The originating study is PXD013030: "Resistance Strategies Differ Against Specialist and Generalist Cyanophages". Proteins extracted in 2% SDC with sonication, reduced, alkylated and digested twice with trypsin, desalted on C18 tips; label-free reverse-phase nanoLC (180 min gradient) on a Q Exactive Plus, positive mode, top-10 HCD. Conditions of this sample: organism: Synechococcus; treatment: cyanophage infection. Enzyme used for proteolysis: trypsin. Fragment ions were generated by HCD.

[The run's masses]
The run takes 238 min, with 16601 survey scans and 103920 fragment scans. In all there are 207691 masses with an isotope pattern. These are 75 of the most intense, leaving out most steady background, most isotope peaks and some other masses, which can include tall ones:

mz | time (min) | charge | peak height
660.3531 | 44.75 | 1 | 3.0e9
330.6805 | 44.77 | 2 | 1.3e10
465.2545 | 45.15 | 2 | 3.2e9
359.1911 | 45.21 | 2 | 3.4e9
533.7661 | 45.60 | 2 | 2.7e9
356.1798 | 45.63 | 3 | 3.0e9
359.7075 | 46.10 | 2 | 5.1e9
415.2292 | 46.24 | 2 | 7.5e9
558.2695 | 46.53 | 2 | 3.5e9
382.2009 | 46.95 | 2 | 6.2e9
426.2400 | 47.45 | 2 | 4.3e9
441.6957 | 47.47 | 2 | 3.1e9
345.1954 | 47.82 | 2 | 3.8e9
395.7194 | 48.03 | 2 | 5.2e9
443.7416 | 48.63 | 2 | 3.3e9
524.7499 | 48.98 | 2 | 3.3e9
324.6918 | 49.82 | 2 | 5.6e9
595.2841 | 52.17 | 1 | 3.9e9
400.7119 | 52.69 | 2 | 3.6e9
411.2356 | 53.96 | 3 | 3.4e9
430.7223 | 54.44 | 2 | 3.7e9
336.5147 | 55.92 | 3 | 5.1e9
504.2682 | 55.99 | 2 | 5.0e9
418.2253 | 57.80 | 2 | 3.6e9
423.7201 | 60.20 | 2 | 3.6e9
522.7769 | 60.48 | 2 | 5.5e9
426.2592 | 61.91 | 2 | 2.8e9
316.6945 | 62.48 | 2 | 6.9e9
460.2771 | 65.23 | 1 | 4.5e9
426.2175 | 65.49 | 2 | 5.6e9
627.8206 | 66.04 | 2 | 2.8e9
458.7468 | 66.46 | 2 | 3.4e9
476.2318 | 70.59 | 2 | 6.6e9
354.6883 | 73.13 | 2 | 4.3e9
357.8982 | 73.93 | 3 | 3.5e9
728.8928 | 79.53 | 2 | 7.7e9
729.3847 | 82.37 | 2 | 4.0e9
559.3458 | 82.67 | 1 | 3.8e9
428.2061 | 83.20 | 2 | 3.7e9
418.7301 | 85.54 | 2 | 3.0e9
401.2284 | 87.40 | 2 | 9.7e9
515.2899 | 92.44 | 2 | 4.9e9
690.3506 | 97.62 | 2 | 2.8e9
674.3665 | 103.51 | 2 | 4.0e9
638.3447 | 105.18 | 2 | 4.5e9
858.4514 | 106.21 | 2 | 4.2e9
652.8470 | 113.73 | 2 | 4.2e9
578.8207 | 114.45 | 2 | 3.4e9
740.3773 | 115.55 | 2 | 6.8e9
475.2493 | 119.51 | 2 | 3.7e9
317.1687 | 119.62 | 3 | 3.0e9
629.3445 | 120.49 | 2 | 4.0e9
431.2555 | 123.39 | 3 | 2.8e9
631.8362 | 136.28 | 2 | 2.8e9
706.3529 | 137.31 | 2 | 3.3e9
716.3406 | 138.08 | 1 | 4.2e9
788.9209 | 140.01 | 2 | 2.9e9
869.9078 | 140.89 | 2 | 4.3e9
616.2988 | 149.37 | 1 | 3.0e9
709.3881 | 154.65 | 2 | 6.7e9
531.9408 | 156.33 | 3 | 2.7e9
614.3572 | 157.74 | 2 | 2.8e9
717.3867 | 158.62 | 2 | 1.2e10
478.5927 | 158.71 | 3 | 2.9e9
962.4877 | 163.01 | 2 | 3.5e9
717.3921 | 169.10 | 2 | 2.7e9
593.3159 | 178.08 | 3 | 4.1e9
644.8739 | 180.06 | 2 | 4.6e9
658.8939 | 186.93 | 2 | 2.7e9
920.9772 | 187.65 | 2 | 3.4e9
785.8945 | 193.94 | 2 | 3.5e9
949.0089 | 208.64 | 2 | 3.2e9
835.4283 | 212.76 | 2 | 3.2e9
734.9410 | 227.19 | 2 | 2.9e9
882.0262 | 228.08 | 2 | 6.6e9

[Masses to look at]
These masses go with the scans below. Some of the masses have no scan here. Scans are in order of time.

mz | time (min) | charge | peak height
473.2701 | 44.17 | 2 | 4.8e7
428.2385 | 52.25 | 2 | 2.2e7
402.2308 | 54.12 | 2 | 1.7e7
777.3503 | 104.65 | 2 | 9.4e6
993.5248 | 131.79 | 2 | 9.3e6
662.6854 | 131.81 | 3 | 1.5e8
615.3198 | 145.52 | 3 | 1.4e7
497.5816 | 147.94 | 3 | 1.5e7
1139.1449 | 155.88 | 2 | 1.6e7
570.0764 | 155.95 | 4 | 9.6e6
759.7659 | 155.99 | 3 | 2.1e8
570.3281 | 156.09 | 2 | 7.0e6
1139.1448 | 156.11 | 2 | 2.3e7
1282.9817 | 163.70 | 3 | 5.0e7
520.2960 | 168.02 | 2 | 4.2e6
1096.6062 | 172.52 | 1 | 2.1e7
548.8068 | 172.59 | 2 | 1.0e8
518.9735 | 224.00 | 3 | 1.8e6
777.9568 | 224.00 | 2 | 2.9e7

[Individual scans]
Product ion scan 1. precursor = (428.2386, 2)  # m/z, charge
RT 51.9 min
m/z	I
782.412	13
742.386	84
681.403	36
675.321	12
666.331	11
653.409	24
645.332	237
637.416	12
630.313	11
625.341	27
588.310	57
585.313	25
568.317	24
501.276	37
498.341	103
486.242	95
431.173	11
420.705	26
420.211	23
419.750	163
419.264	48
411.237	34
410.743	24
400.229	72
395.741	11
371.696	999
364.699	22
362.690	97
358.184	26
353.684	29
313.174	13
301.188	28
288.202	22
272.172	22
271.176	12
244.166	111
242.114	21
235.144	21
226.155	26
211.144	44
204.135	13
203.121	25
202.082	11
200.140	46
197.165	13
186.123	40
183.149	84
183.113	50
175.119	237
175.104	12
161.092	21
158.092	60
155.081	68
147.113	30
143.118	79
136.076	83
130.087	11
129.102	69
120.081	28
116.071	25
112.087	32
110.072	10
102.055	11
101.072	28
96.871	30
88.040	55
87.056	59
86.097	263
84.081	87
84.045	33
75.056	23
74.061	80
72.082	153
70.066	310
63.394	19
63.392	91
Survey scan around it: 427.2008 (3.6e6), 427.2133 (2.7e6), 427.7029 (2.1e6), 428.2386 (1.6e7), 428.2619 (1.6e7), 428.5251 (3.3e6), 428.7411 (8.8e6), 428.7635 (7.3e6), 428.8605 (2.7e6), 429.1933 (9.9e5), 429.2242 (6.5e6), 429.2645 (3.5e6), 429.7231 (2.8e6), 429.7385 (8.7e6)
Matches: {"LPGSTPQR": "99%"}
Annotated peaks: {"371.696": "y7++", "70.066": "Imm-P", "86.097": "Imm-L/I", "645.332": "y6", "175.119": "y1", "362.690": "y7-H2O++", "183.149": "a2", "742.386": "y7", "74.061": "Imm-T", "400.229": "y3", "155.081": "internal PG", "158.092": "y1-NH3", "588.310": "y5", "211.144": "b2", "501.276": "y4", "84.045": "Imm-Q-NH3", "112.087": "Imm-R-NH3", "101.072": "Imm-Q", "242.114": "internal PGS"}

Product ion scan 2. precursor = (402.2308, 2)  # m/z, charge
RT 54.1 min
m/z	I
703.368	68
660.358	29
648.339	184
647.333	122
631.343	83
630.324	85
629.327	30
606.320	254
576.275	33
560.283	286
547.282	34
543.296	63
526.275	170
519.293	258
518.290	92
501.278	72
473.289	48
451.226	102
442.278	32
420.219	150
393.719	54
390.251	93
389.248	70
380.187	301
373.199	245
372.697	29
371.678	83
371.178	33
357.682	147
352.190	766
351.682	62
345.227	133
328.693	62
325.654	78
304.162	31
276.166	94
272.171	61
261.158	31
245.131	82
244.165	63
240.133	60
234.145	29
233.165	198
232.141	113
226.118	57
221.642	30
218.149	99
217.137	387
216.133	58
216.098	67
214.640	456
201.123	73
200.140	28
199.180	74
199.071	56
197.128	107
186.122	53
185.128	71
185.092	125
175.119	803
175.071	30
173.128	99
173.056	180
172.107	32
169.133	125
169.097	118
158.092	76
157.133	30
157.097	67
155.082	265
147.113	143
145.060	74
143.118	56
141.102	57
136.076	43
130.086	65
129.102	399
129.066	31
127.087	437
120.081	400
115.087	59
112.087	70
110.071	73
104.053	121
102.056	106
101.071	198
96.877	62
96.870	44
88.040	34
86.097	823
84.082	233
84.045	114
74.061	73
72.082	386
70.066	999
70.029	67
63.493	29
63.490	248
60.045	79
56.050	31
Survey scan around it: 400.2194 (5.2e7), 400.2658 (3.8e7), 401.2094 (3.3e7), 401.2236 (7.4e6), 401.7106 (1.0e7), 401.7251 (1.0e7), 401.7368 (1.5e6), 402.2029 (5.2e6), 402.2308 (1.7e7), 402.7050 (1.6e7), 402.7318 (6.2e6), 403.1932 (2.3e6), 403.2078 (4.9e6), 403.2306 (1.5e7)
Matches: {"VPSVSGTR selected as M+1": "90%"}
Annotated peaks: {"70.066": "Imm-P", "175.119": "y1", "352.190": "y7++", "72.082": "Imm-V", "519.293": "y5", "606.320": "y6", "420.219": "y4", "169.133": "a2", "197.128": "b2", "276.166": "y2", "60.045": "Imm-S", "158.092": "y1-NH3", "74.061": "Imm-T", "501.278": "y5-H2O", "112.087": "Imm-R-NH3", "703.368": "y7"}

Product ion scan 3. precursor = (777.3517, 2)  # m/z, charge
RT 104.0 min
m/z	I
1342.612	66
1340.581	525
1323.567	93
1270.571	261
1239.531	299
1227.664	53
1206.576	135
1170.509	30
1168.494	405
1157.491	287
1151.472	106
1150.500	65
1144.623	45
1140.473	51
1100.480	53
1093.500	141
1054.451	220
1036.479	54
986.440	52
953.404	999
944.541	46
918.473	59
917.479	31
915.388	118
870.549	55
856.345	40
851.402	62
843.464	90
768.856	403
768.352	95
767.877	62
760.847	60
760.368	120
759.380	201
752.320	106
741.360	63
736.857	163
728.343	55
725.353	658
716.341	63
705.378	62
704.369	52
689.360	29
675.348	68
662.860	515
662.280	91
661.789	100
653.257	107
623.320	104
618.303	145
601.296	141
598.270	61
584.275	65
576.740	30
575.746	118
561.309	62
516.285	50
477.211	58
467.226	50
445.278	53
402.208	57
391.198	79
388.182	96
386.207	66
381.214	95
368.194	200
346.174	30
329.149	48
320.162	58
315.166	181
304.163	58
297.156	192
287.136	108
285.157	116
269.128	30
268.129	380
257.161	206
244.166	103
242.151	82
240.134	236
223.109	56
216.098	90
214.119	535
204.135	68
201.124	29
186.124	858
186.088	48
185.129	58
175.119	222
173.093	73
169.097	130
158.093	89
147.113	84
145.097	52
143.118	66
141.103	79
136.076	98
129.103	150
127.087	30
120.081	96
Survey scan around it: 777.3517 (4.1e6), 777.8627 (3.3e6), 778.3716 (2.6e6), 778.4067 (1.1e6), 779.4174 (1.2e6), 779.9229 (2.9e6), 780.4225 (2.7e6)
Matches: {"NVTANTPEEMYER": "99%"}
Annotated peaks: {"953.404": "y7", "186.124": "a2", "214.119": "b2", "1340.581": "y11", "1168.494": "y9", "1239.531": "y10", "175.119": "y1", "1054.451": "y8", "368.194": "b4-H2O", "297.156": "b3-H2O", "315.166": "b3", "601.296": "b6", "575.746": "y9-H2O++", "287.136": "y2-NH3", "1151.472": "y9-NH3", "661.789": "y11-H2O++", "136.076": "Imm-Y", "388.182": "internal TANT", "768.352": "precursor-H2O++", "1323.567": "y11-NH3", "662.280": "y11-NH3++", "216.098": "internal NT", "158.093": "y1-NH3", "173.093": "internal TA", "386.207": "b4", "584.275": "b6-NH3", "598.270": "y4", "477.211": "y7++", "304.163": "y2", "145.097": "internal TA-CO", "467.226": "y3", "186.088": "internal AN", "856.345": "y6", "201.124": "internal VT"}

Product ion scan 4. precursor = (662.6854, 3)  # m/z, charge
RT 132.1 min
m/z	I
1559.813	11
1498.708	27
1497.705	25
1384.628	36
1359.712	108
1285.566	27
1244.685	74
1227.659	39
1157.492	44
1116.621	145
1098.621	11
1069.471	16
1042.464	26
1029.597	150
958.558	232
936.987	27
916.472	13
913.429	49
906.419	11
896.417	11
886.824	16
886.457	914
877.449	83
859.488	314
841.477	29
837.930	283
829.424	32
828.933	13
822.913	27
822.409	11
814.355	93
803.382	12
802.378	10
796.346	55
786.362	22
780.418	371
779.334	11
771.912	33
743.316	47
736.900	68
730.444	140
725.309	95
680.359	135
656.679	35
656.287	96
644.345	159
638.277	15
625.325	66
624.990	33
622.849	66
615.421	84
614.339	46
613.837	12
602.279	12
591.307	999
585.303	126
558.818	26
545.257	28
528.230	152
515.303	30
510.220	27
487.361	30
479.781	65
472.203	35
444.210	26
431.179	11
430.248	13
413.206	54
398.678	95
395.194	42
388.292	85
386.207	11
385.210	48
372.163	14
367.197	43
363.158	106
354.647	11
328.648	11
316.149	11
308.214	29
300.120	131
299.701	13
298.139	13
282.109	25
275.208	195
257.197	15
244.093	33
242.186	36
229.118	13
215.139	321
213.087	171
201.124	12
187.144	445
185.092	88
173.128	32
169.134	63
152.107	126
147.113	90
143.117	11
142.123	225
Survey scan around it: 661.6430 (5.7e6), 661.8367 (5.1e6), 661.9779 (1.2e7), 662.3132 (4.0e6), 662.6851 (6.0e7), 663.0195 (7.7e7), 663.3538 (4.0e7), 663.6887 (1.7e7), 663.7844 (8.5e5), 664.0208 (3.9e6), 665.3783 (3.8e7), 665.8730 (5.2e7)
Matches: {"LTPDSIDQSAVEDQVIKK": "99%"}
Annotated peaks: {"591.307": "y16+++", "886.457": "y16++", "187.144": "a2", "780.418": "y14++", "215.139": "b2", "859.488": "y7", "837.930": "y15++", "958.558": "y8", "275.208": "y2", "213.087": "internal PD", "528.230": "internal PDSID", "1029.597": "y9", "1116.621": "y10", "730.444": "y6", "680.359": "y12++", "300.120": "internal PDS", "1359.712": "y12", "656.287": "internal PDSIDQ", "147.113": "y1", "185.092": "internal PD-CO", "388.292": "y3", "615.421": "y5", "877.449": "y16-H2O++", "1244.685": "y11", "736.900": "y13++", "625.325": "y17+++ isotope", "622.849": "y11++", "479.781": "y8++", "413.206": "internal PDSI", "614.339": "y11-NH3++", "1227.659": "y11-NH3", "242.186": "internal IK", "656.679": "precursor-H2O+++", "472.203": "internal VEDQ", "244.093": "internal DQ", "624.990": "y17+++", "173.128": "internal SI-CO", "829.424": "y15-NH3++", "487.361": "y4", "515.303": "y9++", "841.477": "y7-H2O", "308.214": "y5++", "936.987": "y17++", "558.818": "y10++", "444.210": "internal SIDQ", "282.109": "internal PDS-H2O", "257.197": "y2-H2O", "430.248": "y7++", "828.933": "y15-H2O++", "299.701": "y5-NH3++", "229.118": "internal ID", "298.139": "internal DSI-H2O", "201.124": "internal SI", "613.837": "y11-H2O++", "1098.621": "y10-H2O", "316.149": "internal DSI", "431.179": "internal DSID"}

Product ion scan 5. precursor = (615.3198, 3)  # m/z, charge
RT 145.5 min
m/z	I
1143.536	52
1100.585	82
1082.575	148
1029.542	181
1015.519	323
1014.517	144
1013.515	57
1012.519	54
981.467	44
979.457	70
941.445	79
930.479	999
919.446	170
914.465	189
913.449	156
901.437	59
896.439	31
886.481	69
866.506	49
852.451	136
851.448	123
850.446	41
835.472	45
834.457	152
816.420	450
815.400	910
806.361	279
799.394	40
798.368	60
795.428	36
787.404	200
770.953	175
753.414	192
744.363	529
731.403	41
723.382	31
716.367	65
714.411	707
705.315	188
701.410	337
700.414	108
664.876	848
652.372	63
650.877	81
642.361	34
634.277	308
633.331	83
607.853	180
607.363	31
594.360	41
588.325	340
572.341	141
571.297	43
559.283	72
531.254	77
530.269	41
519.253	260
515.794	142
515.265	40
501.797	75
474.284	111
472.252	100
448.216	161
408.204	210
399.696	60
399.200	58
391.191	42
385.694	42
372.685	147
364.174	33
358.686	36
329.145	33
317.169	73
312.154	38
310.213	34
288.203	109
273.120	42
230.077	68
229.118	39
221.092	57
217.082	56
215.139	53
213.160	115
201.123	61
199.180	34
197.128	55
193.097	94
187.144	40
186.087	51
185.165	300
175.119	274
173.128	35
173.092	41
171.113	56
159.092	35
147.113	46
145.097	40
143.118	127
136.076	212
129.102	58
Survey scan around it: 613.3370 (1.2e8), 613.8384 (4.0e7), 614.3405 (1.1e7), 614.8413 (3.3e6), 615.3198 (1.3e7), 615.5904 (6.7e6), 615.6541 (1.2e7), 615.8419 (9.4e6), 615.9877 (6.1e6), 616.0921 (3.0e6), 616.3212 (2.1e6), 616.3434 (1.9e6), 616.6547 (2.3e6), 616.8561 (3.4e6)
Matches: {"SRVESGQAVNDLNWLR": "99%"}
Annotated peaks: {"930.479": "y7", "815.400": "b8", "744.363": "b7", "588.325": "y4", "701.410": "y5", "175.119": "y1", "408.204": "b8++", "787.404": "a8", "914.465": "b9", "1029.542": "y8", "913.449": "y7-NH3", "1082.575": "y9-H2O", "372.685": "b7++", "143.118": "internal AV-CO", "474.284": "y3", "288.203": "y2", "472.252": "b4", "1100.585": "y9", "559.283": "b5", "230.077": "internal ND", "716.367": "a7", "201.123": "internal VE-CO", "798.368": "b8-NH3", "399.200": "b8-H2O++", "1013.515": "y8-NH3 isotope", "217.082": "internal ES", "171.113": "internal AV", "1012.519": "y8-NH3", "1143.536": "b11", "186.087": "internal GQ", "571.297": "y4-NH3", "273.120": "internal SGQ", "229.118": "internal VE", "159.092": "Imm-W", "364.174": "b7-NH3++", "329.145": "internal VND"}

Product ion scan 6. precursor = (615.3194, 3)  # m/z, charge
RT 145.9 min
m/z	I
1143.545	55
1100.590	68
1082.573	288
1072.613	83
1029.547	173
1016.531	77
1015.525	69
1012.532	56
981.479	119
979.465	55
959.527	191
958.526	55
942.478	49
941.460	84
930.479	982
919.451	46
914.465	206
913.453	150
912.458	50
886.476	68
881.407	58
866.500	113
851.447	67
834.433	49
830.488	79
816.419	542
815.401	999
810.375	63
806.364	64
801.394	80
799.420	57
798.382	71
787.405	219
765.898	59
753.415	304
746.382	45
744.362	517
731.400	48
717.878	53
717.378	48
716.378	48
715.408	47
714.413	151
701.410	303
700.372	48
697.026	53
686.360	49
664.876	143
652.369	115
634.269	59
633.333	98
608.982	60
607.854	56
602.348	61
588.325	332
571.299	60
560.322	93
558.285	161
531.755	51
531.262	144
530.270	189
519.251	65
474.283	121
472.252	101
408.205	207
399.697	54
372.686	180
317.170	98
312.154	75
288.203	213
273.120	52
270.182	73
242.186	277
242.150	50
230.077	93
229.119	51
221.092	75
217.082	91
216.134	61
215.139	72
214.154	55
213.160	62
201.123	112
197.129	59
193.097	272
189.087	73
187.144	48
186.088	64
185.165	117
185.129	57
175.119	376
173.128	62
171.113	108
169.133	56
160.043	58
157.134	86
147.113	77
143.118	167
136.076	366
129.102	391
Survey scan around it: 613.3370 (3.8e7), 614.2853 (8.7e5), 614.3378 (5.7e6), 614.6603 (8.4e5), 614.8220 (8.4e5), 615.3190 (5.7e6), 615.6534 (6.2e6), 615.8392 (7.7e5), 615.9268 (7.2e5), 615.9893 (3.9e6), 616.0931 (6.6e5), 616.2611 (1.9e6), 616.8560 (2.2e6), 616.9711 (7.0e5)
Same precursor as scan 5 and at about the same time. Shared peaks include scan 5's y1, y2, y3, y4, y5, y7, y8 and y9.
Matches: {"SRVESGQAVNDLNWLR": "99%"}
Annotated peaks: {"815.401": "b8", "930.479": "y7", "744.362": "b7", "175.119": "y1", "588.325": "y4", "701.410": "y5", "1082.573": "y9-H2O", "787.405": "a8", "288.203": "y2", "408.205": "b8++", "914.465": "b9", "372.686": "b7++", "1029.547": "y8", "143.118": "internal AV-CO", "913.453": "y7-NH3", "474.283": "y3", "201.123": "internal VE-CO", "171.113": "internal AV", "472.252": "b4", "230.077": "internal ND", "217.082": "internal ES", "189.087": "internal ES-CO", "798.382": "b8-NH3", "1100.590": "y9", "886.476": "a9", "186.088": "internal GQ", "571.299": "y4-NH3", "1143.545": "b11", "273.120": "internal SGQ", "229.119": "internal VE"}

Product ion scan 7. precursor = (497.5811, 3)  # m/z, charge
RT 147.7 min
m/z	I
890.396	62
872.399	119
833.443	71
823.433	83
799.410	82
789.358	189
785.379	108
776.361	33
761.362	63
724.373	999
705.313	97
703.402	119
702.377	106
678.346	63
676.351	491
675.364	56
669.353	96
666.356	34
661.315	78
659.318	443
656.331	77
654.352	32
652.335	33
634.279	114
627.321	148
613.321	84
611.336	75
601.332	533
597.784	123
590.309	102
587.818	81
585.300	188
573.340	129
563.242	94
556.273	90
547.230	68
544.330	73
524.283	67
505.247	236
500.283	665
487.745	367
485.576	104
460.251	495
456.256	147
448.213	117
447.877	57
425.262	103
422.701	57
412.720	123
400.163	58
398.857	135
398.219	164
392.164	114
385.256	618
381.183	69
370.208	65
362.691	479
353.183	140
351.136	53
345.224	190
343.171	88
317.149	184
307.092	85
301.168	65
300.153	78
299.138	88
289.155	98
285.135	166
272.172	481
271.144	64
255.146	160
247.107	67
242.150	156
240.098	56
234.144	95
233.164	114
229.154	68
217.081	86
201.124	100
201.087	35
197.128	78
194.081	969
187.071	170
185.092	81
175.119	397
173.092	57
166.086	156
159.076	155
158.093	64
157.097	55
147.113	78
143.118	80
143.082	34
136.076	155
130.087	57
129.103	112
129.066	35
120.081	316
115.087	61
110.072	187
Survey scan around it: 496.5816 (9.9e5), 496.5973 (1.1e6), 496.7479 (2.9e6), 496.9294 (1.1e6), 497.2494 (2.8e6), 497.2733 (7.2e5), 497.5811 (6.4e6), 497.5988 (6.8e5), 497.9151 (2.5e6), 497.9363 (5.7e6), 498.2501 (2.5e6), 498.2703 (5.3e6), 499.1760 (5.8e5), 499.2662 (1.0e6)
Matches: {"LFHFDETTDLPR": "99%"}
Annotated peaks: {"500.283": "y4", "385.256": "y3", "601.332": "y5", "272.172": "y2", "175.119": "y1", "120.081": "Imm-F", "789.358": "b6", "110.072": "Imm-H", "398.219": "b3", "255.146": "y2-NH3", "872.399": "b7-H2O", "233.164": "a2", "702.377": "y6", "547.230": "internal FHFD", "301.168": "y5++", "158.093": "y1-NH3", "761.362": "a6", "400.163": "internal HFD"}
Likely interfering peptide: DALQQLVPSDLHR (3+), giving b2 187.071, b3 300.153, y3 425.262, b5 556.273, y5 627.321, b6 669.353, y6 724.373

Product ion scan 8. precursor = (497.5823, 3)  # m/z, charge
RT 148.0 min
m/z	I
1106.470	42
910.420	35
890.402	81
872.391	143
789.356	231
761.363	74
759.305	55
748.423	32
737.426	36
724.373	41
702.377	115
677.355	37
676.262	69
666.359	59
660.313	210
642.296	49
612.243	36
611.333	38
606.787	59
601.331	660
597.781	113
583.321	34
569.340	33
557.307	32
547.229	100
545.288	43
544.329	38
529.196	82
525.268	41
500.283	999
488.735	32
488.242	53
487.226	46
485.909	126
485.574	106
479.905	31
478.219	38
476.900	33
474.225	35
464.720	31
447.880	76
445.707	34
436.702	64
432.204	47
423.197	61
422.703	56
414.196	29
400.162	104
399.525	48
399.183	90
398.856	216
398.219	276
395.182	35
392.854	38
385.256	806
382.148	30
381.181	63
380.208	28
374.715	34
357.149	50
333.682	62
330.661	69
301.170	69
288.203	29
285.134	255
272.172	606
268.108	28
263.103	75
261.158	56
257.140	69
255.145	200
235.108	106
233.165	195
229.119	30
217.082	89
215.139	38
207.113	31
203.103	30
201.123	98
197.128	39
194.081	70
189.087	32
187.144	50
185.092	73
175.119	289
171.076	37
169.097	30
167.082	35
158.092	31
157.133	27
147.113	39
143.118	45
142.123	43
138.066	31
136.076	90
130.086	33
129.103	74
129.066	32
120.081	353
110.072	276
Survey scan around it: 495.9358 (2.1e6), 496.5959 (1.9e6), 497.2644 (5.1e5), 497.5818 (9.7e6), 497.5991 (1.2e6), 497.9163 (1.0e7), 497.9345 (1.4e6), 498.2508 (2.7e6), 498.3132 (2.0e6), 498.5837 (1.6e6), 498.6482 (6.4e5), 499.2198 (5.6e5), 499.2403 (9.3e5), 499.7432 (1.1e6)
The same precursor as scan 7 and at about the same time. The peaks in common include that scan's b6, y1, y2, y3, y4, y5, y5++ and y6.
Matches: {"LFHFDETTDLPR": "99%"}
Annotated peaks: {"500.283": "y4", "385.256": "y3", "601.331": "y5", "272.172": "y2", "120.081": "Imm-F", "175.119": "y1", "110.072": "Imm-H", "398.219": "b3", "285.134": "internal FH", "789.356": "b6", "660.313": "b5", "255.145": "y2-NH3", "233.165": "a2", "872.391": "b7-H2O", "702.377": "y6", "235.108": "internal FD-CO", "400.162": "internal HFD", "547.229": "internal FHFD", "201.123": "internal DL-CO", "217.082": "internal TD", "890.402": "b7", "263.103": "internal FD", "761.363": "a6", "185.092": "internal TT-H2O", "257.140": "internal FH-CO", "330.661": "b5++", "301.170": "y5++", "436.702": "b7-H2O++", "606.787": "y10-H2O++", "261.158": "b2", "642.296": "b5-H2O", "432.204": "internal FHF", "487.226": "b8-H2O++", "545.288": "b4", "1106.470": "b9", "395.182": "b6++", "583.321": "y5-H2O", "445.707": "b7++", "189.087": "internal TD-CO", "464.720": "y8-H2O++", "158.092": "y1-NH3", "203.103": "internal TT", "229.119": "internal DL", "380.208": "b3-H2O"}

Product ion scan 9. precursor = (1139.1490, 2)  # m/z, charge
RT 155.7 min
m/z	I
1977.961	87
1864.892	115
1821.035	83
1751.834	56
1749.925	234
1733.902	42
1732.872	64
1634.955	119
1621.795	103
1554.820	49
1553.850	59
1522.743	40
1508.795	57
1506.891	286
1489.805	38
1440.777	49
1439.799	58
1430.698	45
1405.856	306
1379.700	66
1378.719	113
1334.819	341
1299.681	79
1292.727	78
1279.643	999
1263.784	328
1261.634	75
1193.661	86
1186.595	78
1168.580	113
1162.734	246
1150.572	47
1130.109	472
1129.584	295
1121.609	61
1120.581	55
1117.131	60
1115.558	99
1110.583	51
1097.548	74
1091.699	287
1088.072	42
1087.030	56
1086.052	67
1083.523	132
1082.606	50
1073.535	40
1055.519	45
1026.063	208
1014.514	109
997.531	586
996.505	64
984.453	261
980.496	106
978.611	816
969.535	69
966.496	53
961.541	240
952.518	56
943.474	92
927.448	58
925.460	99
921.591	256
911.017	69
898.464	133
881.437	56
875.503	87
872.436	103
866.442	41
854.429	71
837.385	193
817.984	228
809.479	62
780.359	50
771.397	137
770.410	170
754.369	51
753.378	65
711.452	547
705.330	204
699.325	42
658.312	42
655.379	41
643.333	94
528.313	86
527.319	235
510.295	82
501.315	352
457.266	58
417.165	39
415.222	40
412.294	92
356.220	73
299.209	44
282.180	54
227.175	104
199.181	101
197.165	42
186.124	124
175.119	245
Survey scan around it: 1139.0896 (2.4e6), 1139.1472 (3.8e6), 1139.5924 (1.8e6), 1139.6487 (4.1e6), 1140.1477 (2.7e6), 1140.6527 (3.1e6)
Matches: {"IIETADQTAATAIGPIPLPTKR": "99%"}
Annotated peaks: {"978.611": "y9", "711.452": "y6", "501.315": "y4", "1334.819": "y13", "1263.784": "y12", "1405.856": "y14", "1091.699": "y10", "1506.891": "y15", "921.591": "y8", "1162.734": "y11", "175.119": "y1", "961.541": "y19++", "817.984": "y16++", "1026.063": "y20++", "771.397": "b7", "1634.955": "y16", "1168.580": "b12-H2O", "1014.514": "b10", "227.175": "b2", "872.436": "b8", "199.181": "a2", "1115.558": "b11", "925.460": "b9-H2O", "643.333": "b6", "943.474": "b9", "875.503": "y17++", "1821.035": "y18", "510.295": "b5-H2O", "1299.681": "b13", "1186.595": "b12", "1097.548": "b11-H2O", "356.220": "b3", "854.429": "b8-H2O", "911.017": "y18++", "753.378": "b7-H2O", "996.505": "b10-H2O", "809.479": "y16-NH3++", "457.266": "b4", "754.369": "b7-NH3", "1082.606": "y21++", "415.222": "internal IETA", "417.165": "internal ETAD"}

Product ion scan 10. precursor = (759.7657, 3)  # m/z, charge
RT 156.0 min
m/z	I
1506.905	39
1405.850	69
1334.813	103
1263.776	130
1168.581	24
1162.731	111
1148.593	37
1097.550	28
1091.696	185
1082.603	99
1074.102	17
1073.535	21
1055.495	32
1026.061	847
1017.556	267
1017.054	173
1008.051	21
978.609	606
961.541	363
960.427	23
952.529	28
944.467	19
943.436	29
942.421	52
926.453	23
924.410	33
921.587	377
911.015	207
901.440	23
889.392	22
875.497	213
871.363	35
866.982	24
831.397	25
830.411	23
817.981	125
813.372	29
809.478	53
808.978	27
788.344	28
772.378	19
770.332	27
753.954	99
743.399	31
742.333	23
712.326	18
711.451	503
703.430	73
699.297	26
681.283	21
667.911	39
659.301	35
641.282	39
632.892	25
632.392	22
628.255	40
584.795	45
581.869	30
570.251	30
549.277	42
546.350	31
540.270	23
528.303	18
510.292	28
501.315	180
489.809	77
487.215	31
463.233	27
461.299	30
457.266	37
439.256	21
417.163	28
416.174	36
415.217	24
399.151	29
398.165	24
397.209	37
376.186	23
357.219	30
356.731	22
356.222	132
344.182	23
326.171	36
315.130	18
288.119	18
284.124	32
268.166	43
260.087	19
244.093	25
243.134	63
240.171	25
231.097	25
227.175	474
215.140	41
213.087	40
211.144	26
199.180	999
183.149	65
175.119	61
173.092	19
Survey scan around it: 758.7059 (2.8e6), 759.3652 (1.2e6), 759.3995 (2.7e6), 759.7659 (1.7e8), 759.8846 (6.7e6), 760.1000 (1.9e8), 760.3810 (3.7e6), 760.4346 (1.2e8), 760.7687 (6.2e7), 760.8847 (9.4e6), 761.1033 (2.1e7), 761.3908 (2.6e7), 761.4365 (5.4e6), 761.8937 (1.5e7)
Same neutral mass as scan 9, in a different charge state and at about the same time. Recurring here: scan 9's y14, y15, y16++, y17++, y18++, y19++, y20++ and y21++.
Matches: {"IIETADQTAATAIGPIPLPTKR": "99%"}
Annotated peaks: {"199.180": "a2", "1026.061": "y20++", "978.609": "y9", "711.451": "y6", "227.175": "b2", "921.587": "y8", "961.541": "y19++", "1017.556": "y20-NH3++", "875.497": "y17++", "911.015": "y18++", "1091.696": "y10", "501.315": "y4", "1017.054": "y20-H2O++", "356.222": "b3", "1263.776": "y12", "817.981": "y16++", "1162.731": "y11", "1334.813": "y13", "1082.603": "y21++", "753.954": "y15++", "489.809": "y9++", "703.430": "y14++", "1405.850": "y14", "183.149": "internal PI-CO", "243.134": "internal IE", "175.119": "y1", "809.478": "y16-NH3++", "268.166": "internal IGP", "215.140": "internal IE-CO", "213.087": "internal ET-H2O", "1506.905": "y15", "667.911": "y13++", "457.266": "b4", "416.174": "internal TADQ", "326.171": "internal IET-H2O", "546.350": "y10++", "581.869": "y11++", "461.299": "y8++", "510.292": "b5-H2O", "952.529": "y19-H2O++", "1097.550": "b11-H2O", "417.163": "internal ETAD", "808.978": "y16-H2O++", "211.144": "internal PI", "231.097": "internal ET", "244.093": "internal DQ", "632.892": "y12++ isotope", "1168.581": "b12-H2O", "415.217": "internal IETA", "866.982": "y17-NH3++", "926.453": "b9-NH3", "344.182": "internal IET", "632.392": "y12++", "439.256": "b4-H2O", "173.092": "internal TA", "528.303": "b5", "288.119": "internal TAD", "315.130": "internal ADQ"}

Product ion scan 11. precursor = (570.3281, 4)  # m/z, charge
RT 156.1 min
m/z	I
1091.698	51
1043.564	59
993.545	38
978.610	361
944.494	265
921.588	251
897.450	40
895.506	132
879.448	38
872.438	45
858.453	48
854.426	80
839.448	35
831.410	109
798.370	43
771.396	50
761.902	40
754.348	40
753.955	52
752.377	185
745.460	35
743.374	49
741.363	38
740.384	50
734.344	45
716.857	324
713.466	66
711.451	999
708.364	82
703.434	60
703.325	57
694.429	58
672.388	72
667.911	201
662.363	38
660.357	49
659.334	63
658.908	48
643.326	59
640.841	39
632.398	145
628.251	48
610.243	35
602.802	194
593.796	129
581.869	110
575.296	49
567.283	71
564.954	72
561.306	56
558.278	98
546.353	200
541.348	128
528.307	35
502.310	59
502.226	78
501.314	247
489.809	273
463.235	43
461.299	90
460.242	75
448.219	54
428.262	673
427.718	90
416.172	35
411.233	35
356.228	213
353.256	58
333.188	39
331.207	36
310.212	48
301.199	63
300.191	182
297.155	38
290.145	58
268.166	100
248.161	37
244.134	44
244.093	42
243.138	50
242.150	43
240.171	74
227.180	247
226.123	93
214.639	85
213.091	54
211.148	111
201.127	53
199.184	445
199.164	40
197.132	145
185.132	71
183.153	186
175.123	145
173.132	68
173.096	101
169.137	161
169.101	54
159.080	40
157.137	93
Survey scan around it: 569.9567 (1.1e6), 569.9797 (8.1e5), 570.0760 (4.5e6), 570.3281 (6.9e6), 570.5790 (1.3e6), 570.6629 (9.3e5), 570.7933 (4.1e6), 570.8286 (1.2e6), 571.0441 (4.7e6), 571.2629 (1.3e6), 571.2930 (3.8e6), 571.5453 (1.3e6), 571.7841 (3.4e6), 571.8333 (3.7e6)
Matches: {"IIETADQTAATAIGPIPLPTKR selected as M+1": "99%"}
Annotated peaks: {"711.451": "y6", "199.184": "a2", "978.610": "y9", "489.809": "y9++", "921.588": "y8", "227.180": "b2", "501.314": "y4", "356.228": "y6++", "667.911": "y13++", "546.353": "y10++", "632.398": "y12++", "581.869": "y11++", "268.166": "internal IGP", "461.299": "y8++", "854.426": "b8-H2O", "703.434": "y14++", "1043.564": "b21-NH3++", "643.326": "b6", "694.429": "y6-NH3", "753.955": "y15++", "1091.698": "y10", "771.396": "b7", "658.908": "y13-H2O++", "872.438": "b8", "242.150": "internal AIG", "244.093": "internal DQ", "528.307": "b5"}

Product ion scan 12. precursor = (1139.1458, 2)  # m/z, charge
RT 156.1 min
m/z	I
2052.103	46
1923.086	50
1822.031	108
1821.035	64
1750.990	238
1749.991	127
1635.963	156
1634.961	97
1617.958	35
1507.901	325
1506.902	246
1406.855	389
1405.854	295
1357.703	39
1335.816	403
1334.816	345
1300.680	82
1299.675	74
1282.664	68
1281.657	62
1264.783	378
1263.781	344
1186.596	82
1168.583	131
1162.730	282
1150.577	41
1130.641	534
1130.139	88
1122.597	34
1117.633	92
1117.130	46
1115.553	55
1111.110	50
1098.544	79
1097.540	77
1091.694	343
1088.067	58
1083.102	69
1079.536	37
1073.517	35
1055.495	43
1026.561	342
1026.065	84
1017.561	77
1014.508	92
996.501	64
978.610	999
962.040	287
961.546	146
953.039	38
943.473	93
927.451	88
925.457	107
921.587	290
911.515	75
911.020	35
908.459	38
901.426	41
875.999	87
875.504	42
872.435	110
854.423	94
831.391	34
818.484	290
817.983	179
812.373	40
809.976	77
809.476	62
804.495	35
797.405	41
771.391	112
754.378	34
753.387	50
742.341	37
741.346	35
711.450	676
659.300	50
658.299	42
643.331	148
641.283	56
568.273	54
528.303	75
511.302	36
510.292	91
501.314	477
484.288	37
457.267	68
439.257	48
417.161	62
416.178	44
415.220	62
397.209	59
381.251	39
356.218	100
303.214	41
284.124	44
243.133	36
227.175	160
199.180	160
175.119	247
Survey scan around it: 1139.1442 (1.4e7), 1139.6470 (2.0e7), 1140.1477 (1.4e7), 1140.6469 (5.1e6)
The same neutral mass as scan 10, in a different charge state and at about the same time. Shared peaks include scan 10's y13, y14, y15, y16++, y17++, y18++, y19++ and y20++.
Matches: {"IIETADQTAATAIGPIPLPTKR": "99%"}
Annotated peaks: {"978.610": "y9", "711.450": "y6", "1130.641": "precursor-NH3++", "501.314": "y4", "1335.816": "y13 isotope", "1406.855": "y14 isotope", "1264.783": "y12 isotope", "1334.816": "y13", "1263.781": "y12", "1091.694": "y10", "1507.901": "y15 isotope", "1405.854": "y14", "818.484": "y16++ isotope", "921.587": "y8", "962.040": "y19++ isotope", "1162.730": "y11", "175.119": "y1", "1506.902": "y15", "1750.990": "y17 isotope", "817.983": "y16++", "227.175": "b2", "199.180": "a2", "1635.963": "y16 isotope", "643.331": "b6", "961.546": "y19++", "1168.583": "b12-H2O", "1749.991": "y17", "771.391": "b7", "872.435": "b8", "1822.031": "y18 isotope", "925.457": "b9-H2O", "356.218": "b3", "1634.961": "y16", "854.423": "b8-H2O", "943.473": "b9", "1014.508": "b10", "510.292": "b5-H2O", "1130.139": "precursor-H2O++", "875.999": "y17++ isotope", "1026.065": "y20++", "1186.596": "b12", "1300.680": "b13 isotope", "1098.544": "b11-H2O isotope", "1097.540": "b11-H2O", "809.976": "y16-NH3++ isotope", "528.303": "b5", "911.515": "y18++ isotope", "1299.675": "b13", "457.267": "b4", "1282.664": "b13-NH3", "996.501": "b10-H2O", "1821.035": "y18", "417.161": "internal ETAD", "809.476": "y16-NH3++", "415.220": "internal IETA", "1115.553": "b11", "439.257": "b4-H2O", "416.178": "internal TADQ", "875.504": "y17++", "303.214": "y2", "381.251": "internal IGPI", "484.288": "y4-NH3", "243.133": "internal IE", "911.020": "y18++"}

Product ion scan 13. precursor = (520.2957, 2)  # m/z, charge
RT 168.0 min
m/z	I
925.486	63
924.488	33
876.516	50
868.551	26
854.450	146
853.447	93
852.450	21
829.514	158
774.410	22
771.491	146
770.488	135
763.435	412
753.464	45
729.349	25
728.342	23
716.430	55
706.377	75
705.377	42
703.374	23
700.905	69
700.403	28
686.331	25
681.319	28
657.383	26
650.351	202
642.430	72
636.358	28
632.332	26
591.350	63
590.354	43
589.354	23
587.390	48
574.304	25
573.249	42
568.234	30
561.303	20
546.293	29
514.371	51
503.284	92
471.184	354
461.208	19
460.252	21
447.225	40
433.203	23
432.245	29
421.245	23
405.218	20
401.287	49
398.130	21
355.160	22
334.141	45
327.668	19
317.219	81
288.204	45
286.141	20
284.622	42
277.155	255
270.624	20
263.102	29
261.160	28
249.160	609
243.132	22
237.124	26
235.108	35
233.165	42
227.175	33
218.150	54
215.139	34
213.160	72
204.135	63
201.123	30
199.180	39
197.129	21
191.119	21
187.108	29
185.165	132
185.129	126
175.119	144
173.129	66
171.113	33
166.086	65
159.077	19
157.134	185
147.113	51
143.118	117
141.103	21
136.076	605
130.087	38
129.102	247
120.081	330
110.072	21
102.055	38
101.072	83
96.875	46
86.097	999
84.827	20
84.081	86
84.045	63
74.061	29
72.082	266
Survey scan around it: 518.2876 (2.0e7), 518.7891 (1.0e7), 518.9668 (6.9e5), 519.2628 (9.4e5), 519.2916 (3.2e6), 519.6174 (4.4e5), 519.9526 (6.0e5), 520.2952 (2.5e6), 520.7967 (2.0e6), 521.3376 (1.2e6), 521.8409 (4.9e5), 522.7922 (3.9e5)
Matches: {"YLLFADVAK": "99%"}
Annotated peaks: {"86.097": "Imm-L/I", "249.160": "a2", "136.076": "Imm-Y", "763.435": "y7", "120.081": "Imm-F", "72.082": "Imm-V", "277.155": "b2", "129.102": "y1-H2O", "650.351": "y6", "143.118": "internal VA-CO", "503.284": "y5", "84.081": "Imm-K-NH3", "317.219": "y3", "218.150": "y2", "147.113": "y1", "876.516": "y8", "334.141": "internal FAD", "233.165": "internal LF-CO", "447.225": "internal LFAD", "199.180": "internal LL-CO", "130.087": "y1-NH3", "171.113": "internal VA", "227.175": "internal LL", "201.123": "y2-NH3", "432.245": "y4", "261.160": "internal LF", "286.141": "internal ADV"}

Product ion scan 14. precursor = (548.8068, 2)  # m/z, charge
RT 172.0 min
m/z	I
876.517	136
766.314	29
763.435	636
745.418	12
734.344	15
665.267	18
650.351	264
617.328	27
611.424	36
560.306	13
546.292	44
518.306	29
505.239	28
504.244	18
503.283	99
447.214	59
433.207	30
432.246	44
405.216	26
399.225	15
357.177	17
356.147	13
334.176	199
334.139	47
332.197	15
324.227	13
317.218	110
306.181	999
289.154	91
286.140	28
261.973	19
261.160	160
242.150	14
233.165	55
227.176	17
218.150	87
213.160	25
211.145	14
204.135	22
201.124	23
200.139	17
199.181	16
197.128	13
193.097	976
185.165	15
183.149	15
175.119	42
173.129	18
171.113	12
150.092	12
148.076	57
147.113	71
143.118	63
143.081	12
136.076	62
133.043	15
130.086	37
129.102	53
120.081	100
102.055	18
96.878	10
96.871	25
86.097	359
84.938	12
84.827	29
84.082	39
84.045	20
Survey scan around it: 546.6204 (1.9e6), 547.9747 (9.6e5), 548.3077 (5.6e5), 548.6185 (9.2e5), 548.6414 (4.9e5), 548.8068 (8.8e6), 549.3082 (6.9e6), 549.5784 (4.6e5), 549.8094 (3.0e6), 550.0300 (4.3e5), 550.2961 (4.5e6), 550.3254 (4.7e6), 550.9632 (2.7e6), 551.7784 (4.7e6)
Relative to scan 13, the neutral mass is about 57.02 Da heavier. The peaks in common include scan 13's y1, y2, y3, y4, y5, y6, y7 and y8. Shifted by that mass: that scan's b2 to 334.176.
Matches: {"[+57.0215]-YLLFADVAK": "85%"}
Annotated peaks: {"306.181": "a2", "193.097": "a1", "763.435": "y7", "86.097": "Imm-L/I", "650.351": "y6", "334.176": "b2", "261.160": "internal LF", "876.517": "y8", "317.218": "y3", "120.081": "Imm-F", "503.283": "y5", "218.150": "y2", "147.113": "y1", "143.118": "internal VA-CO", "136.076": "Imm-Y", "233.165": "internal LF-CO", "129.102": "y1-H2O", "334.139": "internal FAD", "432.246": "y4", "84.082": "Imm-K-NH3", "130.086": "y1-NH3", "433.207": "internal FADV", "286.140": "internal ADV", "201.124": "y2-NH3", "227.176": "internal LL", "200.139": "y2-H2O", "357.177": "internal ADVA", "199.181": "internal LL-CO", "332.197": "internal LFA", "745.418": "y7-H2O", "171.113": "internal VA"}

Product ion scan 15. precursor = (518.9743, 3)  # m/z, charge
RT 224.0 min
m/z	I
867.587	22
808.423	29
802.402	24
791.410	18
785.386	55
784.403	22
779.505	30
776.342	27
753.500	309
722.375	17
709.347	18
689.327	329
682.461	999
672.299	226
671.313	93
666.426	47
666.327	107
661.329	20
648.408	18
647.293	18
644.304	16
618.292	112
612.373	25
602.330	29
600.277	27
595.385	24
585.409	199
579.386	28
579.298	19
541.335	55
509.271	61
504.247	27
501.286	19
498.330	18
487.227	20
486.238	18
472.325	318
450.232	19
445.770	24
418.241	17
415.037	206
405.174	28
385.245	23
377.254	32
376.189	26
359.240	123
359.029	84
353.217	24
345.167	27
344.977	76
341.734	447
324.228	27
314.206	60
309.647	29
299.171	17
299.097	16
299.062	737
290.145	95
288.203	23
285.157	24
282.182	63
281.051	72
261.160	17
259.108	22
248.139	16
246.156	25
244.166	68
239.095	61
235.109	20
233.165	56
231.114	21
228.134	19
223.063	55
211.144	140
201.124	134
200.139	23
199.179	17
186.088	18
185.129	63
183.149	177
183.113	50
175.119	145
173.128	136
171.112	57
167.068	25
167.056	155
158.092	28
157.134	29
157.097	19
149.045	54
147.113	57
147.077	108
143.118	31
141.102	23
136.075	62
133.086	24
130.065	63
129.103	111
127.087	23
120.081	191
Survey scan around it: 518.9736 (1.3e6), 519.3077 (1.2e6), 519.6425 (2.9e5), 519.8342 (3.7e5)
Matches: {"QFEVNALAPLLLAR": "99%"}
Annotated peaks: {"682.461": "y6", "341.734": "y6++", "689.327": "b6", "472.325": "y4", "753.500": "y7", "672.299": "b6-NH3", "585.409": "y5", "120.081": "Imm-F", "183.149": "internal PL-CO", "175.119": "y1", "211.144": "internal PL", "359.240": "y3", "618.292": "b5", "671.313": "b6-H2O", "282.182": "internal LAP", "185.129": "internal AL", "785.386": "b7-NH3", "377.254": "y7++", "157.134": "internal AL-CO", "405.174": "b3", "158.092": "y1-NH3", "324.228": "internal PLL", "504.247": "b4", "600.277": "b5-H2O", "376.189": "internal FEV", "246.156": "y2", "353.217": "internal ALAP", "285.157": "internal VNA", "259.108": "b2-NH3", "784.403": "b7-H2O", "661.329": "a6", "186.088": "internal NA", "486.238": "b4-H2O", "299.171": "internal NAL", "248.139": "a2"}

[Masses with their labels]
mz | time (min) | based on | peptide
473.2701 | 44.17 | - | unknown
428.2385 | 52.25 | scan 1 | LPGSTPQR
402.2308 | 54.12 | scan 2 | VPSVSGTR selected as M+1
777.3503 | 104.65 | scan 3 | NVTANTPEEMYER
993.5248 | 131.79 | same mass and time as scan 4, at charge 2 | LTPDSIDQSAVEDQVIKK
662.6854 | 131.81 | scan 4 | LTPDSIDQSAVEDQVIKK
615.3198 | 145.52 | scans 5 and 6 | SRVESGQAVNDLNWLR
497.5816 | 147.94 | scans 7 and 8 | LFHFDETTDLPR
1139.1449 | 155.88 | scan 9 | IIETADQTAATAIGPIPLPTKR
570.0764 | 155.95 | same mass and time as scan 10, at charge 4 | IIETADQTAATAIGPIPLPTKR
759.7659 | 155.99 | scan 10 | IIETADQTAATAIGPIPLPTKR
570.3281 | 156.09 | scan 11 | IIETADQTAATAIGPIPLPTKR selected as M+1
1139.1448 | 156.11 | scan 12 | IIETADQTAATAIGPIPLPTKR
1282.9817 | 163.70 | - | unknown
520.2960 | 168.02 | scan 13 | YLLFADVAK
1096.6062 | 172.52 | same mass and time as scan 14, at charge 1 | [+57.0215]-YLLFADVAK
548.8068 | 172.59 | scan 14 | [+57.0215]-YLLFADVAK
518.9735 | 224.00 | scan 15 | QFEVNALAPLLLAR
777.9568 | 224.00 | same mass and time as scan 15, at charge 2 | QFEVNALAPLLLAR